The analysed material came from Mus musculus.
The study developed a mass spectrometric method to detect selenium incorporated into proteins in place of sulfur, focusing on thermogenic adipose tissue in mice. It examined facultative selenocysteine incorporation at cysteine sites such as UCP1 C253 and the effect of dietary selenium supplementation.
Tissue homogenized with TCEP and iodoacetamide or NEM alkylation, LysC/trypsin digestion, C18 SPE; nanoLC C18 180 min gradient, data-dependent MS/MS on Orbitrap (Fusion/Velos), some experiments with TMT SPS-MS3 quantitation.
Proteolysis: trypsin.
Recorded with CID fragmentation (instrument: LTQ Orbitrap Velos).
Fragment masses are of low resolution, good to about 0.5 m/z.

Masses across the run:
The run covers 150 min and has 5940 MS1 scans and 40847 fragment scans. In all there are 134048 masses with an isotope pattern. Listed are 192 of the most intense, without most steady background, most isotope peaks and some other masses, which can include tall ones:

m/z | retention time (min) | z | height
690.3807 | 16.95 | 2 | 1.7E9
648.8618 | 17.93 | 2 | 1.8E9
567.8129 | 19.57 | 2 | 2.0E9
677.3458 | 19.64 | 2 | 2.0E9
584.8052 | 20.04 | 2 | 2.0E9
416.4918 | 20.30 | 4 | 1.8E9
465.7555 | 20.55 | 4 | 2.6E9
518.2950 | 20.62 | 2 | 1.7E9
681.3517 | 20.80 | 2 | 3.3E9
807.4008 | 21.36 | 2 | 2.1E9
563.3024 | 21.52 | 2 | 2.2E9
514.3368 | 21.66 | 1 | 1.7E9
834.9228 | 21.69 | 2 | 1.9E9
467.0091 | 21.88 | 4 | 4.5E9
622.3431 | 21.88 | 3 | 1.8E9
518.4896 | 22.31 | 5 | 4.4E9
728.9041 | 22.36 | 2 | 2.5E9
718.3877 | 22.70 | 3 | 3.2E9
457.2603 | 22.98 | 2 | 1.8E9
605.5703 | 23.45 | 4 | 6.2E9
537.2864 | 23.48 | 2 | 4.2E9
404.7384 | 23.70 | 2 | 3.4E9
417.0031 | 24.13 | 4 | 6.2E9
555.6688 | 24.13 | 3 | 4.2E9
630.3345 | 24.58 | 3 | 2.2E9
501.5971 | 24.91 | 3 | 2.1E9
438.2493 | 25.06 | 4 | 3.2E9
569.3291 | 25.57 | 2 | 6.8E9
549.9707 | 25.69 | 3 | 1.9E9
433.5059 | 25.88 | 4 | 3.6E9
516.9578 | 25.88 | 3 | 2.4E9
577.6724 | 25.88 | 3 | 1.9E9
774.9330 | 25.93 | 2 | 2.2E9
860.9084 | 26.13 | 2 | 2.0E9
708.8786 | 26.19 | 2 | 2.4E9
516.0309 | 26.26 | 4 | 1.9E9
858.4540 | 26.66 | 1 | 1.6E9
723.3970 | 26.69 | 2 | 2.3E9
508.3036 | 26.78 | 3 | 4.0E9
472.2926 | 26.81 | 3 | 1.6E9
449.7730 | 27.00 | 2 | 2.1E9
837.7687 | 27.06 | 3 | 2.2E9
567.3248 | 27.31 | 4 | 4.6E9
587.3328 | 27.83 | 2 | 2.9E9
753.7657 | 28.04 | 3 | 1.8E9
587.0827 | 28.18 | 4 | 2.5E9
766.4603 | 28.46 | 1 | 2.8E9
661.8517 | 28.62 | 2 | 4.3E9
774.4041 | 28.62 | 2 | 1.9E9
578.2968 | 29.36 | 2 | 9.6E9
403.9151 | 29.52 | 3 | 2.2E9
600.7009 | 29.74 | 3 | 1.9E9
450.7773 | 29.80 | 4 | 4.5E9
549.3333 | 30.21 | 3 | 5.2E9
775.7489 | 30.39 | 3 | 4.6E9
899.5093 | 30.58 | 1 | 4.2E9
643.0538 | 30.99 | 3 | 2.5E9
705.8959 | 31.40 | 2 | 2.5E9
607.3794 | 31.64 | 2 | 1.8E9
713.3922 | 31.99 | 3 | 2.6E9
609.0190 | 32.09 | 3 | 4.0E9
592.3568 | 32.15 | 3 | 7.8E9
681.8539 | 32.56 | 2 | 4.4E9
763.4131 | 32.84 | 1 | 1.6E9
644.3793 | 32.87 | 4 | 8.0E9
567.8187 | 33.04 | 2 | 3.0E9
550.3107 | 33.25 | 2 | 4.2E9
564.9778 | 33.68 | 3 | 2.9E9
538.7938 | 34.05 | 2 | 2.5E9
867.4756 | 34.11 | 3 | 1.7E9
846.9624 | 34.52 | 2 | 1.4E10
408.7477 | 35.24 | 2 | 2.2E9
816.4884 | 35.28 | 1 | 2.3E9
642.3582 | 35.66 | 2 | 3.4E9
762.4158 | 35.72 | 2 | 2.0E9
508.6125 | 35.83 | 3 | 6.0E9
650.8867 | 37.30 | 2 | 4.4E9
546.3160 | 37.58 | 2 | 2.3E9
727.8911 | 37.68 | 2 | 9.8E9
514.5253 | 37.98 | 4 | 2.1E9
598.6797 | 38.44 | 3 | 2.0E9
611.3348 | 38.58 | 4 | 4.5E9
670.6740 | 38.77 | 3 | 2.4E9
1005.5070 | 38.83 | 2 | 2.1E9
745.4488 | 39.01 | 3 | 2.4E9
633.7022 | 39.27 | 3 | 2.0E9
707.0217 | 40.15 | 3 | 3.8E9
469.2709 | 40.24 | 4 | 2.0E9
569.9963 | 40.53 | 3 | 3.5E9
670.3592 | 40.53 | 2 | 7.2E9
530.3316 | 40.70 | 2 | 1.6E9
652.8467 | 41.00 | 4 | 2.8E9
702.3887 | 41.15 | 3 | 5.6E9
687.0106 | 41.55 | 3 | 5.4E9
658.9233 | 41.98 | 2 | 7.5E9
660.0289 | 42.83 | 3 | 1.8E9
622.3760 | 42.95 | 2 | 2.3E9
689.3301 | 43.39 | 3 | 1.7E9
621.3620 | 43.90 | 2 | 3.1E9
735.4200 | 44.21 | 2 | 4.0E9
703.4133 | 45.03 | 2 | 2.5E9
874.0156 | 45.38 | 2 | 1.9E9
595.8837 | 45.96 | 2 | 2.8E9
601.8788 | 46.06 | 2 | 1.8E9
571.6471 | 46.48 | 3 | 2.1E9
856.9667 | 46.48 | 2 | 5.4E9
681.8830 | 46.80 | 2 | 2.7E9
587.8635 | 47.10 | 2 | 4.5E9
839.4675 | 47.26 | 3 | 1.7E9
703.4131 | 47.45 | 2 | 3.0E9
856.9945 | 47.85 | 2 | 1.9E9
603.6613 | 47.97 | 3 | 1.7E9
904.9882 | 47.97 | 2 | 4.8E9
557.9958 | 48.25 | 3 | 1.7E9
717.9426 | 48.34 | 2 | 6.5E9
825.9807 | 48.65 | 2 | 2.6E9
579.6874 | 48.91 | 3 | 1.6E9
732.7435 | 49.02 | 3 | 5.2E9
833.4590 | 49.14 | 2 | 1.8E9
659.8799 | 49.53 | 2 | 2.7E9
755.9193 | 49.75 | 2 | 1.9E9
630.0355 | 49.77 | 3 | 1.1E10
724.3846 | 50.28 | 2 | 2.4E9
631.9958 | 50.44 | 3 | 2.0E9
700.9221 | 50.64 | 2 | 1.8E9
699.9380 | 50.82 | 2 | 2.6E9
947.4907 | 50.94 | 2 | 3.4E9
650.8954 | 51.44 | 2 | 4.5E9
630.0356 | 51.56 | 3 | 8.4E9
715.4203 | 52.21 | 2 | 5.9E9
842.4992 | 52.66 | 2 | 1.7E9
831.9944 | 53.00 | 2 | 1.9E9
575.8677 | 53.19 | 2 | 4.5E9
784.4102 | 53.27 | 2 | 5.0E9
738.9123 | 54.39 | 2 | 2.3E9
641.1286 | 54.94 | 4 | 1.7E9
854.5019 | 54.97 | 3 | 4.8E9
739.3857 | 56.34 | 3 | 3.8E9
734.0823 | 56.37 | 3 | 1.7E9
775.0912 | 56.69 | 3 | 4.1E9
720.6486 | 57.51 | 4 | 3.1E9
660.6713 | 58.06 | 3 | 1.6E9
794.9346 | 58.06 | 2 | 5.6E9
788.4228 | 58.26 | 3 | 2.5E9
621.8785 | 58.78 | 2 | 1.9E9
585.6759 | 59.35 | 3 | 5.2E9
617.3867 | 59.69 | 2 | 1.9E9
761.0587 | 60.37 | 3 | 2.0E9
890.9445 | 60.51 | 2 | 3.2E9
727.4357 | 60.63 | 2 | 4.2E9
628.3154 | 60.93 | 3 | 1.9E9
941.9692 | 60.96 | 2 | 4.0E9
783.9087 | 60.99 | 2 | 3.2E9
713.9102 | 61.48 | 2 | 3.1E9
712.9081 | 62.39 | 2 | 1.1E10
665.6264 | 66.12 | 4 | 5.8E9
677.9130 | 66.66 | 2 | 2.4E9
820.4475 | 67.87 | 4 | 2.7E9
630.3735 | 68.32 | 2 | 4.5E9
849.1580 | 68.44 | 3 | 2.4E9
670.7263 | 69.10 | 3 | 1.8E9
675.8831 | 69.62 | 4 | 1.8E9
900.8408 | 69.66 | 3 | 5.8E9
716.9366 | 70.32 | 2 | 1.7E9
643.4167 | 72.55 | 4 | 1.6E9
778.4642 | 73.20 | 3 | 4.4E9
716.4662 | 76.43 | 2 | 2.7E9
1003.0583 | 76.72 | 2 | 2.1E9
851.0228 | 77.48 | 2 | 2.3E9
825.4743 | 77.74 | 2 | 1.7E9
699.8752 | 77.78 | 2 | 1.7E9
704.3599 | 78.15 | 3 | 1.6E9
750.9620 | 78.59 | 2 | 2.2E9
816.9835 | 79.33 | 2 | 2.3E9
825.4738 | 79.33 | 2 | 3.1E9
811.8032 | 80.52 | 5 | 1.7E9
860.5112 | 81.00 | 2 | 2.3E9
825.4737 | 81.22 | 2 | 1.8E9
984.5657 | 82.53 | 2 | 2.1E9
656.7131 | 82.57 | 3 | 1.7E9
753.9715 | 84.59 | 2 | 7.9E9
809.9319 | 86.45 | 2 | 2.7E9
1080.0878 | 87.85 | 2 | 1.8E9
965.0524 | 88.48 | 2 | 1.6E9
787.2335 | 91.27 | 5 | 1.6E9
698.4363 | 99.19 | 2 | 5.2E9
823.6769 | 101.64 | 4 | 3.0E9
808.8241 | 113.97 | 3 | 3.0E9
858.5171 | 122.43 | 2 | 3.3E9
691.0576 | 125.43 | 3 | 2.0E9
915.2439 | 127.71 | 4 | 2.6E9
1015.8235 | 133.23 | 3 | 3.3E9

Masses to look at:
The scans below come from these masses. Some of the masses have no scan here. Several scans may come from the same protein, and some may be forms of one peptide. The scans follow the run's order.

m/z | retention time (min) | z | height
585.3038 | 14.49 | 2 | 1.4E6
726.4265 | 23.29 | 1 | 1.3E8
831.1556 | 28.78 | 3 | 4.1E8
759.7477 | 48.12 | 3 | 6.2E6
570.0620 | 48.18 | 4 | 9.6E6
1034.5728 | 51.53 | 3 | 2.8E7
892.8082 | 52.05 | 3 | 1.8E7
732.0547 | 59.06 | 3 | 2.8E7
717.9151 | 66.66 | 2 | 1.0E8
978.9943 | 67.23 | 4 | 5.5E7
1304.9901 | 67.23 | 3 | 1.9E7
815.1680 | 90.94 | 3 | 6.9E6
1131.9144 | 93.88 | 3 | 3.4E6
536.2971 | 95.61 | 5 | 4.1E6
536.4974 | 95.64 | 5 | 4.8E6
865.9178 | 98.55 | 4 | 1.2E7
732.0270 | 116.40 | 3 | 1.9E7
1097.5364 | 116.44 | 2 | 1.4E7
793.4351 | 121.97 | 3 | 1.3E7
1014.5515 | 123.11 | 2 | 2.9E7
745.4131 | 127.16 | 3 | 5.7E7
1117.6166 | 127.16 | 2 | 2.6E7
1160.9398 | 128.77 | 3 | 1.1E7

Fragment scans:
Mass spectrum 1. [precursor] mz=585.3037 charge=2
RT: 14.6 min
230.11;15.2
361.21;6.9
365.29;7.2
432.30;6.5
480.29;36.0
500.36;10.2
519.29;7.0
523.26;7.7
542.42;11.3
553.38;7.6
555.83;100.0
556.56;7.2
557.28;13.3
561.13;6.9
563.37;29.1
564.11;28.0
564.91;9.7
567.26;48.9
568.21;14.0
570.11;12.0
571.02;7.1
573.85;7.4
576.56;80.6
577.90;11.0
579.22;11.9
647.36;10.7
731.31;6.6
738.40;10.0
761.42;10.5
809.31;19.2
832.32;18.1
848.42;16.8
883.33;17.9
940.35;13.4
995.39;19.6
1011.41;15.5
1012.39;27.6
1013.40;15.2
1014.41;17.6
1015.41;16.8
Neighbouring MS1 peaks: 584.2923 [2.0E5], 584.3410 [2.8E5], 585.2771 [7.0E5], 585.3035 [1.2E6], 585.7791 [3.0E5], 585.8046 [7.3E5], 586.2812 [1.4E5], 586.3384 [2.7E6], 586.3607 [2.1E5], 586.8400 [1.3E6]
Fragment matches: 523.26 [y4] | 738.40 [y6] | 809.31 [y7] | 361.21 [b1] | 432.30 [b2] | 519.29 [b3] | 647.36 [b4] | 761.42 [b5] | 848.42 [b6] | 995.39 [b7] | 576.56 [p-H2O²⁺]
ID: [TMT6plex]-MASQNSFR
How sure: 95%
Not ruled out: none

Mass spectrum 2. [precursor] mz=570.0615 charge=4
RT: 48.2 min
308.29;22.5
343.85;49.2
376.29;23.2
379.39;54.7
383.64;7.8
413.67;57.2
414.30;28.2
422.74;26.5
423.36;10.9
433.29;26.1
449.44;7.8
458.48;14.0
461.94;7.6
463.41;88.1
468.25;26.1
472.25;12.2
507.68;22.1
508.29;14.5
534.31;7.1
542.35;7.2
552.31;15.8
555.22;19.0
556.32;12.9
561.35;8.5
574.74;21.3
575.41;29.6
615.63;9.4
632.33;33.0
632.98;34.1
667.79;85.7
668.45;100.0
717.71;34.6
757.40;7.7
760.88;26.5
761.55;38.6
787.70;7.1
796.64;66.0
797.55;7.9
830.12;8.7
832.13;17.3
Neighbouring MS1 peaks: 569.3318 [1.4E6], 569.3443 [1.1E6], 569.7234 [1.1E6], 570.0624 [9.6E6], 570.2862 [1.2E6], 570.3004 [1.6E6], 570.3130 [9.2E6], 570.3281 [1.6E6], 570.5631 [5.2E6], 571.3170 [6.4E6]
Fragment matches: 376.29 [y1] | 433.29 [y2] | 383.64 [y4²⁺] | 461.94 [y5²⁺] | 632.33 [y8²⁺] | 667.79 [y9²⁺] | 717.71 [y10²⁺] | 760.88 [y11²⁺] | 796.64 [y12²⁺] | 832.13 [y13²⁺] | 555.22 [y13³⁺] | 468.25 [b2] | 308.29 [b3²⁺] | 343.85 [b4²⁺] | 757.40 [b5] | 379.39 [b5²⁺] | 422.74 [b6²⁺] | 472.25 [b7²⁺] | 830.12 [b13²⁺] | 507.68 [b8²⁺ or y11³⁺]
ID: [TMT6plex]-THFAASVADPERFWGK[TMT6plex]
How sure: 99%
Not ruled out: none

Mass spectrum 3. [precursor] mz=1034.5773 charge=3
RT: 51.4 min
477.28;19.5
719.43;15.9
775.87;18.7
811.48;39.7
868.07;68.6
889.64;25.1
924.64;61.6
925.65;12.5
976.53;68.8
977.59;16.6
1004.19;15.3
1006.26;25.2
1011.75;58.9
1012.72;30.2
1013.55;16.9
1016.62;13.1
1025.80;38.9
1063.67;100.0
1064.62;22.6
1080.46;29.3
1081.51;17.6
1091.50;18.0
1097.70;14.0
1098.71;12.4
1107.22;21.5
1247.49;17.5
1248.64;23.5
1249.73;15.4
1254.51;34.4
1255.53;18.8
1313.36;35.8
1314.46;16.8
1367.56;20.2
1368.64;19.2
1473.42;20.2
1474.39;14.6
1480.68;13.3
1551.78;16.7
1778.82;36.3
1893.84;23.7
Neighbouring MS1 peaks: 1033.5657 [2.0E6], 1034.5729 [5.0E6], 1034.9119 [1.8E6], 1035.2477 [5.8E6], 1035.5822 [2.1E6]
Fragment matches: 477.28 [y2] | 889.64 [y6] | 976.53 [y7] | 1091.50 [y8] | 1254.51 [y9] | 1367.56 [y10] | 1480.68 [y11] | 1551.78 [y12] | 1011.75 [y14²⁺] | 1097.70 [y16²⁺] | 1080.46 [b8] | 719.43 [b9²⁺] | 775.87 [b10²⁺] | 811.48 [b11²⁺] | 868.07 [b12²⁺] | 924.64 [b13²⁺] | 1006.26 [b14²⁺] | 1063.67 [b15²⁺] | 1107.22 [b16²⁺] | 1313.36 [b20²⁺] | 977.59 [y7 isotope] | 1081.51 [b8 isotope] | 1255.53 [y9 isotope] | 1368.64 [y10 isotope]
ID: [TMT6plex]-HIENGQGDK[TMT6plex]IAIIYDSPVTDTK[TMT6plex]
How sure: 99%
Not ruled out: none

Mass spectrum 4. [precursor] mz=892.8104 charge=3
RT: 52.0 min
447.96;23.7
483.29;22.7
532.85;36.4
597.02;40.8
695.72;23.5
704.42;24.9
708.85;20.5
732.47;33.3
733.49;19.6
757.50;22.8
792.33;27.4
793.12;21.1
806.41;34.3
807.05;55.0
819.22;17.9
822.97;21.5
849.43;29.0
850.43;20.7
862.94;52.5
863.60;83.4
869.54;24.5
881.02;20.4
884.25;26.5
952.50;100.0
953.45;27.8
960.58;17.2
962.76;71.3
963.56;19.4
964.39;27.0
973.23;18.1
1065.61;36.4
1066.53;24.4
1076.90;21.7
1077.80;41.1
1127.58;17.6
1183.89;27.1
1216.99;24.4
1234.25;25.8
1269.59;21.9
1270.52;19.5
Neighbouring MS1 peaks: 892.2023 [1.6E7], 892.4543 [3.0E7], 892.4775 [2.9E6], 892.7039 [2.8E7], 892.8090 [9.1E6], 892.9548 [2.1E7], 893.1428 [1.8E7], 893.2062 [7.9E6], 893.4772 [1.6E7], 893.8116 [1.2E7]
Fragment matches: 732.47 [y3] | 952.50 [y5] | 1065.61 [y6] | 1269.59 [y8] | 807.05 [y11²⁺] | 960.58 [y14²⁺] | 757.50 [b5] | 447.96 [b6²⁺] | 483.29 [b7²⁺] | 532.85 [b8²⁺] | 597.02 [b9²⁺] | 704.42 [b11²⁺] | 806.41 [b13²⁺] | 862.94 [b14²⁺] | 973.23 [b16²⁺] | 733.49 [y3 isotope] | 953.45 [y5 isotope] | 1066.53 [y6 isotope] | 1270.52 [y8 isotope]
ID: [TMT6plex]-SAQLQHAVQSQGFIGYC[Nethylmaleimide]QK[TMT6plex]
How sure: 99%
Not ruled out: none

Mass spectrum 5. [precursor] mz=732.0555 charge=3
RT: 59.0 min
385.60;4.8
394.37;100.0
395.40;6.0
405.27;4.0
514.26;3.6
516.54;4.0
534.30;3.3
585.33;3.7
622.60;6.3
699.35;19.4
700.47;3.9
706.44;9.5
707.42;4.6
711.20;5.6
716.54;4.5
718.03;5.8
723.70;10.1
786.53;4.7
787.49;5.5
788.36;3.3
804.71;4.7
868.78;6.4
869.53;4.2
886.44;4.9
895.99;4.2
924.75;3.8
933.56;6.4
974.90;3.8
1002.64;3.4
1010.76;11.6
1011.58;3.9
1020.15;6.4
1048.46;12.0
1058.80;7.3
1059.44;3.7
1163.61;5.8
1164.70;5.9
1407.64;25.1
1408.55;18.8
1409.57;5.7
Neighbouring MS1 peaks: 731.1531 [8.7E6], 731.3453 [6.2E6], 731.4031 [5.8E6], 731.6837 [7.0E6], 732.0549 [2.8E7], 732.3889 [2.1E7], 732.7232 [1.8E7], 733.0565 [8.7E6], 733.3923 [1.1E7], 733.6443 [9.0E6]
Fragment matches: 405.27 [y3] | 534.30 [y4] | 787.49 [y6] | 394.37 [y6²⁺] | 786.53 [b5] | 1048.46 [b7] | 1163.61 [b8] | 1407.64 [b10] | 1010.76 [b15²⁺] | 886.44 [b13-H2O²⁺] | 788.36 [y6 isotope]
ID: [TMT6plex]-LTTLQVYDEDPREMVR
How sure: 90%
Not ruled out: none

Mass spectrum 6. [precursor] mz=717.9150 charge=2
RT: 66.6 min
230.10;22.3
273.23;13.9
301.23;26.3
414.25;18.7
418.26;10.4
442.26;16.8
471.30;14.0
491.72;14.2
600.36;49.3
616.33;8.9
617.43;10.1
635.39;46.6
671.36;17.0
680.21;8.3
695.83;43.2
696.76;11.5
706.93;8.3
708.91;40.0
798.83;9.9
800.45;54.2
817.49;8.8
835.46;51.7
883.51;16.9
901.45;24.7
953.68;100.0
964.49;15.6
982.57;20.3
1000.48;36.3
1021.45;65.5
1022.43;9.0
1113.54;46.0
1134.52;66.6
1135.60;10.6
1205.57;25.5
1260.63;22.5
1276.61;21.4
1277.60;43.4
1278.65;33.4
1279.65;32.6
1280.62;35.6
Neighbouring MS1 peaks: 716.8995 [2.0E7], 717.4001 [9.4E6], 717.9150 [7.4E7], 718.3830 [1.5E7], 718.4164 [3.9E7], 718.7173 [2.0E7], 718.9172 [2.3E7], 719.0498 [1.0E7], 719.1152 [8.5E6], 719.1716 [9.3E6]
Fragment matches: 635.39 [y5] | 835.46 [y7] | 964.49 [y8] | 1021.45 [y9] | 1134.52 [y10] | 301.23 [b1] | 414.25 [b2] | 471.30 [b3] | 600.36 [b4] | 671.36 [b5] | 800.45 [b6] | 901.45 [b7] | 1000.48 [b8] | 1113.54 [b9] | 1260.63 [b10] | 617.43 [y5-H2O] | 817.49 [y7-H2O] | 883.51 [b7-H2O] | 982.57 [b8-H2O] | 273.23 [a1] | 418.26 [y3-NH3 or y7²⁺] | 708.91 [p-H2O²⁺] | 1022.43 [y9 isotope] | 1135.60 [y10 isotope]
ID: [TMT6plex]-ALGEAETVLFR
How sure: 99%
Not ruled out: none

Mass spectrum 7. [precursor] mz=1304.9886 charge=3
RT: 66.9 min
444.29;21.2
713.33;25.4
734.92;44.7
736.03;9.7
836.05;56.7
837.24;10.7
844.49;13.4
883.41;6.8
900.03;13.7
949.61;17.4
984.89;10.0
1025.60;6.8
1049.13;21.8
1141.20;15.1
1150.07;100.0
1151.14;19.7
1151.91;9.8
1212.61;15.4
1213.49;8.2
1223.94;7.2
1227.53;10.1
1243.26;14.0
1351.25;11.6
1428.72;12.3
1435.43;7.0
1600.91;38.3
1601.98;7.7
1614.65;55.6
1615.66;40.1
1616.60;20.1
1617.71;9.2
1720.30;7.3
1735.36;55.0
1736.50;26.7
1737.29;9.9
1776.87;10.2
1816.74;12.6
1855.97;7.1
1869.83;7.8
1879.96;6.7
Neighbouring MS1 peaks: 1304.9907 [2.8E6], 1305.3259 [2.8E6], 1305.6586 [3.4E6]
Fragment matches: 844.49 [y7] | 1212.61 [y11] | 1428.72 [y13] | 1614.65 [y15] | 1816.74 [y17] | 1600.91 [y28²⁺] | 1735.36 [y31²⁺] | 444.29 [b2] | 713.33 [b5] | 883.41 [b7] | 734.92 [b10²⁺] | 836.05 [b12²⁺] | 949.61 [b14²⁺] | 984.89 [b15²⁺] | 1150.07 [b18²⁺] | 1243.26 [b20²⁺] | 1351.25 [b22²⁺] | 1435.43 [b24²⁺] | 1720.30 [b29²⁺] | 1776.87 [b30²⁺] | 1869.83 [b32²⁺] | 1879.96 [b14-H2O] | 1141.20 [b18-H2O²⁺] | 900.03 [b13²⁺ or y17-H2O²⁺] | 1049.13 [b16²⁺ or y20-H2O²⁺] | 1213.49 [y11 isotope] | 1615.66 [y15 isotope]
ID: [TMT6plex]-VDGPDVALK[TMT6plex]DSDQVAQSDGEESPAAEEQLLGER
How sure: 99%
Not ruled out: none

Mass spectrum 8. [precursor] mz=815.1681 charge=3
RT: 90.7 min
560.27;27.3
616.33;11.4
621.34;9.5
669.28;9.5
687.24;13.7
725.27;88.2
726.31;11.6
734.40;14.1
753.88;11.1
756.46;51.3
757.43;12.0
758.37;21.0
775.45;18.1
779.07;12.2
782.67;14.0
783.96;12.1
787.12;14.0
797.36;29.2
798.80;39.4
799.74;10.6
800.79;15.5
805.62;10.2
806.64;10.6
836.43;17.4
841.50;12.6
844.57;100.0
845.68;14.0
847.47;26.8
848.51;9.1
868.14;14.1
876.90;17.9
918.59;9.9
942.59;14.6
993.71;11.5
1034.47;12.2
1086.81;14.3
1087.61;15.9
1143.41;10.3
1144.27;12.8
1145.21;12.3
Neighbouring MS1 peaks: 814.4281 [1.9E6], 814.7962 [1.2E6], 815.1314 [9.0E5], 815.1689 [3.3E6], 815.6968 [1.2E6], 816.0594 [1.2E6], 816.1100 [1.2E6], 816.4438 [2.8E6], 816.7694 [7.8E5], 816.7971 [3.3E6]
Fragment matches: 560.27 [y3] | 756.46 [y5] | 798.80 [y11²⁺] | 993.71 [y14²⁺] | 621.34 [b3] | 734.40 [b4] | 847.47 [b5] | 787.12 [b10²⁺] | 844.57 [b11²⁺] | 942.59 [b13²⁺] | 1034.47 [b15²⁺] | 757.43 [y5 isotope] | 848.51 [b5 isotope]
ID: [TMT6plex]-DLYLIPLSAK[TMT6plex]DPVPSK[TMT6plex]
How sure: 99%
Not ruled out: none

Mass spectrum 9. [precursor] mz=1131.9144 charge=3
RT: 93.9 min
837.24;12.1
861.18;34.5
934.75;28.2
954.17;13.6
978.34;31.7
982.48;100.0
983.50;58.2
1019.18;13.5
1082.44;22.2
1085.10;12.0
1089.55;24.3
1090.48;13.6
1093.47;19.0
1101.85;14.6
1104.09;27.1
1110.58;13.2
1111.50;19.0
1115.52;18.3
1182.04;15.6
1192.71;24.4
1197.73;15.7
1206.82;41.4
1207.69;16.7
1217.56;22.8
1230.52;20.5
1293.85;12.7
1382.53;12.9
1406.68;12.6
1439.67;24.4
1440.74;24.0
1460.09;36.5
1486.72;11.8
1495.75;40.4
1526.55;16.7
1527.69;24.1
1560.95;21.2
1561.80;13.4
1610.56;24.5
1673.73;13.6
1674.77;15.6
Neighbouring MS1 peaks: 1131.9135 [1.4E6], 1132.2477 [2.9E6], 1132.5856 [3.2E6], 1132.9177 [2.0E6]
Fragment matches: nothing assigned
ID: unassigned

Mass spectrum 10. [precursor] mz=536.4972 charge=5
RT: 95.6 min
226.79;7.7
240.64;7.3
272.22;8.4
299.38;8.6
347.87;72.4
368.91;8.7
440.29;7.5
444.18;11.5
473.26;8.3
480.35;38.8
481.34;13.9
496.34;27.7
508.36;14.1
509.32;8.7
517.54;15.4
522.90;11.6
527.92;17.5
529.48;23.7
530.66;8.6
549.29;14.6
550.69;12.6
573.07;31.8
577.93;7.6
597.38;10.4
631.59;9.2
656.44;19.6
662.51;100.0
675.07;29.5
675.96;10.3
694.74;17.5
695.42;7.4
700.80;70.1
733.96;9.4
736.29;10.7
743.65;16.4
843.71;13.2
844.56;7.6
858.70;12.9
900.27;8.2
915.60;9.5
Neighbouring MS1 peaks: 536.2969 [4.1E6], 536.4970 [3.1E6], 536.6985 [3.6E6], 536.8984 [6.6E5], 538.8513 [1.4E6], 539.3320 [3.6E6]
Fragment matches: 272.22 [y2] | 508.36 [y4] | 736.29 [y5] | 368.91 [y5²⁺] | 517.54 [y8²⁺] | 631.59 [y10²⁺] | 675.07 [y11²⁺] | 743.65 [y12²⁺] | 843.71 [y14²⁺] | 900.27 [y15²⁺] | 662.51 [y17³⁺] | 700.80 [y18³⁺] | 480.35 [b2] | 240.64 [b2²⁺] | 347.87 [b4²⁺] | 440.29 [b6²⁺] | 549.29 [b13³⁺] | 858.70 [b14²⁺] | 573.07 [b14³⁺] | 481.34 [b2 isotope]
ID: [TMT6plex]-LHVN[Deamidated]GQITVHSLDALLC[Nethylmaleimide]HVPR with an M+1 precursor
How sure: 90%
Not ruled out: none

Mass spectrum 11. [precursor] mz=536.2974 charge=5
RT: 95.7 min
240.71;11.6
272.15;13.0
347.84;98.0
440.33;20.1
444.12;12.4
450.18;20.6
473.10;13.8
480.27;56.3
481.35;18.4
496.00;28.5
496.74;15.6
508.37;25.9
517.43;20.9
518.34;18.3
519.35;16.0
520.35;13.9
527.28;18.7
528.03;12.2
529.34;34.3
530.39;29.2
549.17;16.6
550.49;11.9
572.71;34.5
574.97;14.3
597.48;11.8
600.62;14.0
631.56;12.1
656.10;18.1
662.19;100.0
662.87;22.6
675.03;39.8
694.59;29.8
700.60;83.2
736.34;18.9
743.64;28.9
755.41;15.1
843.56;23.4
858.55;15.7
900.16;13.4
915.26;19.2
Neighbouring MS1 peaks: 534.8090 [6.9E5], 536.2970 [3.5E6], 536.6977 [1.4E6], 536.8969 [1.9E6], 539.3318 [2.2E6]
Fragment matches: 272.15 [y2] | 508.37 [y4] | 736.34 [y5] | 517.43 [y8²⁺] | 574.97 [y9²⁺] | 631.56 [y10²⁺] | 675.03 [y11²⁺] | 743.64 [y12²⁺] | 529.34 [y13³⁺] | 843.56 [y14²⁺] | 900.16 [y15²⁺] | 600.62 [y15³⁺] | 662.19 [y17³⁺] | 700.60 [y18³⁺] | 480.27 [b2] | 240.71 [b2²⁺] | 347.84 [b4²⁺] | 440.33 [b6²⁺] | 549.17 [b13³⁺] | 858.55 [b14²⁺] | 572.71 [b14³⁺] | 915.26 [b15²⁺] | 694.59 [b4 or y18-H2O³⁺] | 481.35 [b2 isotope]
ID: [TMT6plex]-LHVN[Deamidated]GQITVHSLDALLC[Nethylmaleimide]HVPR
How sure: 95%
Not ruled out: none

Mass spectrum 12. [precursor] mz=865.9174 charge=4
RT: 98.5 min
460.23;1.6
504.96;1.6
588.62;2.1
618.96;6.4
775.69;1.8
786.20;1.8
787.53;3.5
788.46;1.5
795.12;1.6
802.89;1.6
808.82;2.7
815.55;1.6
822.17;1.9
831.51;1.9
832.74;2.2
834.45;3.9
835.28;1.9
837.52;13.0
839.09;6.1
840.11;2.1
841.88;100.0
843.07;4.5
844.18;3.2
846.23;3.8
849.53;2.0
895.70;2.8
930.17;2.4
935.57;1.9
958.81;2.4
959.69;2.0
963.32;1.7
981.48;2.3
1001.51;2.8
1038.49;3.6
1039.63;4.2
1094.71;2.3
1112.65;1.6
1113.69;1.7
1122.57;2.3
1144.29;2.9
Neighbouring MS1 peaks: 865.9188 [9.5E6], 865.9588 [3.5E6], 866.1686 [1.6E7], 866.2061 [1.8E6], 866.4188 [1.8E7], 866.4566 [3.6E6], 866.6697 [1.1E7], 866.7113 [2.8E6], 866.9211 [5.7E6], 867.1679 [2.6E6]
Fragment matches: 834.45 [y8] | 981.48 [y9] | 1038.49 [y10] | 618.96 [b9²⁺] | 930.17 [y19-H3PO4²⁺] | 787.53 [b12-H3PO4²⁺] | 1094.71 [b19-H3PO4²⁺] | 841.88 [p-H3PO4⁴⁺] | 835.28 [y8 isotope]
ID: [TMT6plex]-INPLFGHLDMHS[Phospho]GGQSGPMHGFGFGLPTSR
How sure: 55%
Not ruled out: [TMT6plex]-INPLFGHLDMHSGGQS[Phospho]GPMHGFGFGLPTSR 25%
The site of the modification is ambiguous.

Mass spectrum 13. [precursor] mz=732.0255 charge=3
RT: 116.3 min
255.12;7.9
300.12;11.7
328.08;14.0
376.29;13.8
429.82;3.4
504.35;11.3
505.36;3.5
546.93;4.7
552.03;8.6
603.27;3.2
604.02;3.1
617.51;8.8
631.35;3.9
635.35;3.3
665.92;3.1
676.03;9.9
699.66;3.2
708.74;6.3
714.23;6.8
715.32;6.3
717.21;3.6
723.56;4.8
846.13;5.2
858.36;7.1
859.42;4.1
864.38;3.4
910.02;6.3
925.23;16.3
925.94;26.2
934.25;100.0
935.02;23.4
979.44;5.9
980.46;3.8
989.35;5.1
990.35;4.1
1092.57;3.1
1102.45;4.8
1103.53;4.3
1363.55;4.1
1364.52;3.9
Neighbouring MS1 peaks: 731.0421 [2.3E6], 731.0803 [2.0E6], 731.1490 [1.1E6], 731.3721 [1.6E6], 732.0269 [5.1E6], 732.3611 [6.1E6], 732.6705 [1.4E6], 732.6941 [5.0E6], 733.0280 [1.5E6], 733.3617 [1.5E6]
Fragment matches: 376.29 [y1] | 504.35 [y2] | 635.35 [y3] | 864.38 [y5] | 979.44 [y6] | 1092.57 [y7] | 546.93 [y7²⁺] | 603.27 [y8²⁺] | 934.25 [y14²⁺] | 328.08 [b2] | 858.36 [b7] | 989.35 [b8] | 1102.45 [b9] | 552.03 [b9²⁺] | 665.92 [b11²⁺] | 910.02 [b15²⁺] | 925.23 [y14-H2O²⁺] | 925.94 [y14-NH3²⁺] | 300.12 [a2] | 505.36 [y2 isotope] | 859.42 [b7 isotope] | 980.46 [y6 isotope] | 990.35 [b8 isotope]
ID: C[Nethylmaleimide]VPGYNVMILDDNMQK[TMT6plex]
How sure: 99%
Not ruled out: none

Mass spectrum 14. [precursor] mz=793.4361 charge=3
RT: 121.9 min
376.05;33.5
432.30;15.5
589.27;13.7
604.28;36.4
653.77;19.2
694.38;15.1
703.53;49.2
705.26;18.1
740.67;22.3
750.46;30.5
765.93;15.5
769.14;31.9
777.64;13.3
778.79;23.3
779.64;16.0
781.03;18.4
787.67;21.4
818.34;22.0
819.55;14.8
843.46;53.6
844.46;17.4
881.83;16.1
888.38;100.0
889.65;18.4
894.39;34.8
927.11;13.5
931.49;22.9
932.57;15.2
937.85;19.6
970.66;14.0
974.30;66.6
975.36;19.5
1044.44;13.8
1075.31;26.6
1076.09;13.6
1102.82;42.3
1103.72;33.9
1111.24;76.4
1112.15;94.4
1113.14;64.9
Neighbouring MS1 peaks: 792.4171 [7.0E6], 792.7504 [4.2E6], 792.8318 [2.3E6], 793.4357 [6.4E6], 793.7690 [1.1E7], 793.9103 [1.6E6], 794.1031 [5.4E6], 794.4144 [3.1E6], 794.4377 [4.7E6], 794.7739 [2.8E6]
Fragment matches: 750.46 [y4] | 376.05 [y4²⁺] | 781.03 [y10²⁺] | 888.38 [y12²⁺] | 974.30 [y14²⁺] | 432.30 [b2] | 604.28 [b4] | 705.26 [b5] | 818.34 [b6] | 931.49 [b7] | 1044.44 [b8] | 1102.82 [b15²⁺] | 787.67 [p-H2O³⁺] | 932.57 [b7 isotope]
ID: [TMT6plex]-SDGDTILLNC[Nethylmaleimide]LEAFK[TMT6plex]R
How sure: 99%
Not ruled out: none

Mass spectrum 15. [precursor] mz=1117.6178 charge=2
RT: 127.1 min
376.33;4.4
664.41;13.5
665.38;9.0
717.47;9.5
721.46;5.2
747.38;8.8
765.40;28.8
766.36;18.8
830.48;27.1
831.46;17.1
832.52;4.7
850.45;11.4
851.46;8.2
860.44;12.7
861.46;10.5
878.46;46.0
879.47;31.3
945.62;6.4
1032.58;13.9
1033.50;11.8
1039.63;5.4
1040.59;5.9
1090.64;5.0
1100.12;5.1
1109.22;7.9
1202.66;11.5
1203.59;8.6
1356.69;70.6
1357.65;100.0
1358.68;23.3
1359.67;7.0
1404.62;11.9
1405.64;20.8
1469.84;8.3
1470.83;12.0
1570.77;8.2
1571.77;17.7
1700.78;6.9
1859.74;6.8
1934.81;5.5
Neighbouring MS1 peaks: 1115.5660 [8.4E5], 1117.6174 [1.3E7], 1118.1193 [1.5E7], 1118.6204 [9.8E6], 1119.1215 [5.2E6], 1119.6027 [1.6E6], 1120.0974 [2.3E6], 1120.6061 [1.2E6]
Fragment matches: 376.33 [y1] | 717.47 [y3] | 830.48 [y4] | 945.62 [y5] | 1032.58 [y6] | 1356.69 [y9] | 1469.84 [y10] | 1570.77 [y11] | 664.41 [b4] | 765.40 [b5] | 878.46 [b6] | 1202.66 [b9] | 1404.62 [b11] | 747.38 [b5-H2O] | 860.44 [b6-H2O] | 850.45 [a6 or y12²⁺] | 831.46 [y4 isotope] | 879.47 [b6 isotope] | 1203.59 [b9 isotope]
ID: [TMT6plex]-ASFETLPNISDLC[Nethylmaleimide]LK[TMT6plex]
How sure: 99%
Not ruled out: none

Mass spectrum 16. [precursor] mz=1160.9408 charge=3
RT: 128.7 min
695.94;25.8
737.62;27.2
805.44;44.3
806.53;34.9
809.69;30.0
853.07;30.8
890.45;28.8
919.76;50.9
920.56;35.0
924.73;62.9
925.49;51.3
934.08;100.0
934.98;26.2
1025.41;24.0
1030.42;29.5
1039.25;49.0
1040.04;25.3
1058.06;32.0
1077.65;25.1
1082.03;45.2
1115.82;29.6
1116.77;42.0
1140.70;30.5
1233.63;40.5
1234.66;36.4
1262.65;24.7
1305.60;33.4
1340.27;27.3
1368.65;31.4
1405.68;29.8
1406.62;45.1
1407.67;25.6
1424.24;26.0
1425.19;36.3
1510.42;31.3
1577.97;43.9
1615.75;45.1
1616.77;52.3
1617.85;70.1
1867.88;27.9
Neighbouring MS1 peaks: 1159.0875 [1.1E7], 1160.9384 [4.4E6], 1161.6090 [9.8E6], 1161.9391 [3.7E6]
Fragment matches: nothing assigned
ID: unknown

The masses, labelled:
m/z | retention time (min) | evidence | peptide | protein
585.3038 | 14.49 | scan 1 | [TMT6plex]-MASQNSFR | Fh
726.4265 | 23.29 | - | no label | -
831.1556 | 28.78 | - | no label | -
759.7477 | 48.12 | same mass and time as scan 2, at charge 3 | [TMT6plex]-THFAASVADPERFWGK[TMT6plex] | Acss3
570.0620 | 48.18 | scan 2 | [TMT6plex]-THFAASVADPERFWGK[TMT6plex] | Acss3
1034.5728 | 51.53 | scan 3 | [TMT6plex]-HIENGQGDK[TMT6plex]IAIIYDSPVTDTK[TMT6plex] | Acss3
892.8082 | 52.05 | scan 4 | [TMT6plex]-SAQLQHAVQSQGFIGYC[Nethylmaleimide]QK[TMT6plex] | Sec31a
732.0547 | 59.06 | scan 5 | [TMT6plex]-LTTLQVYDEDPREMVR | Ankzf1
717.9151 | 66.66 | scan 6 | [TMT6plex]-ALGEAETVLFR | Ankzf1
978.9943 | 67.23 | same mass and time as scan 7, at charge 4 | [TMT6plex]-VDGPDVALK[TMT6plex]DSDQVAQSDGEESPAAEEQLLGER | Sec31a
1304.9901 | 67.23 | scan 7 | [TMT6plex]-VDGPDVALK[TMT6plex]DSDQVAQSDGEESPAAEEQLLGER | Sec31a
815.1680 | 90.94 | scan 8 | [TMT6plex]-DLYLIPLSAK[TMT6plex]DPVPSK[TMT6plex] | Dido1
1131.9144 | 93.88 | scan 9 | no label | -
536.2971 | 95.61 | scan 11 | [TMT6plex]-LHVN[Deamidated]GQITVHSLDALLC[Nethylmaleimide]HVPR | Ptcd2
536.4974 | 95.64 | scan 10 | [TMT6plex]-LHVN[Deamidated]GQITVHSLDALLC[Nethylmaleimide]HVPR with an M+1 precursor | Ptcd2
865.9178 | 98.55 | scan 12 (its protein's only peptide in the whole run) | [TMT6plex]-INPLFGHLDMHS[Phospho]GGQSGPMHGFGFGLPTSR (site uncertain) | Bckdk (rests on one peptide)
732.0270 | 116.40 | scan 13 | C[Nethylmaleimide]VPGYNVMILDDNMQK[TMT6plex] | Acss3
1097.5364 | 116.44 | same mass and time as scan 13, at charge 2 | C[Nethylmaleimide]VPGYNVMILDDNMQK[TMT6plex] | Acss3
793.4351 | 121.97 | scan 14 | [TMT6plex]-SDGDTILLNC[Nethylmaleimide]LEAFK[TMT6plex]R | Zfyve26
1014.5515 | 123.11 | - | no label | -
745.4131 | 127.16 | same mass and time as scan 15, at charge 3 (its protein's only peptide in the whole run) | [TMT6plex]-ASFETLPNISDLC[Nethylmaleimide]LK[TMT6plex] | Mtfr1l (rests on one peptide)
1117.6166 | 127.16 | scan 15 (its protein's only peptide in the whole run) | [TMT6plex]-ASFETLPNISDLC[Nethylmaleimide]LK[TMT6plex] | Mtfr1l (rests on one peptide)
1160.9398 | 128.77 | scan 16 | no label | -

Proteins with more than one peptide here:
- Scans 2, 3 and 13: 3 peptides of Acyl-CoA synthetase short-chain family member 3, mitochondrial (Acss3, Q14DH7). These scans cover residues 59-74, 115-136 and 473-488 of its 682 residues.
- Scans 4 and 7: 2 peptides of Protein transport protein Sec31A (Sec31a, Q3UPL0). These scans cover residues 441-459 and 510-542 of its 1230 residues.
- Scans 5 and 6: 2 peptides of tRNA endonuclease ANKZF1 (Ankzf1, Q80UU1). These scans cover residues 311-321 and 367-382 of its 748 residues.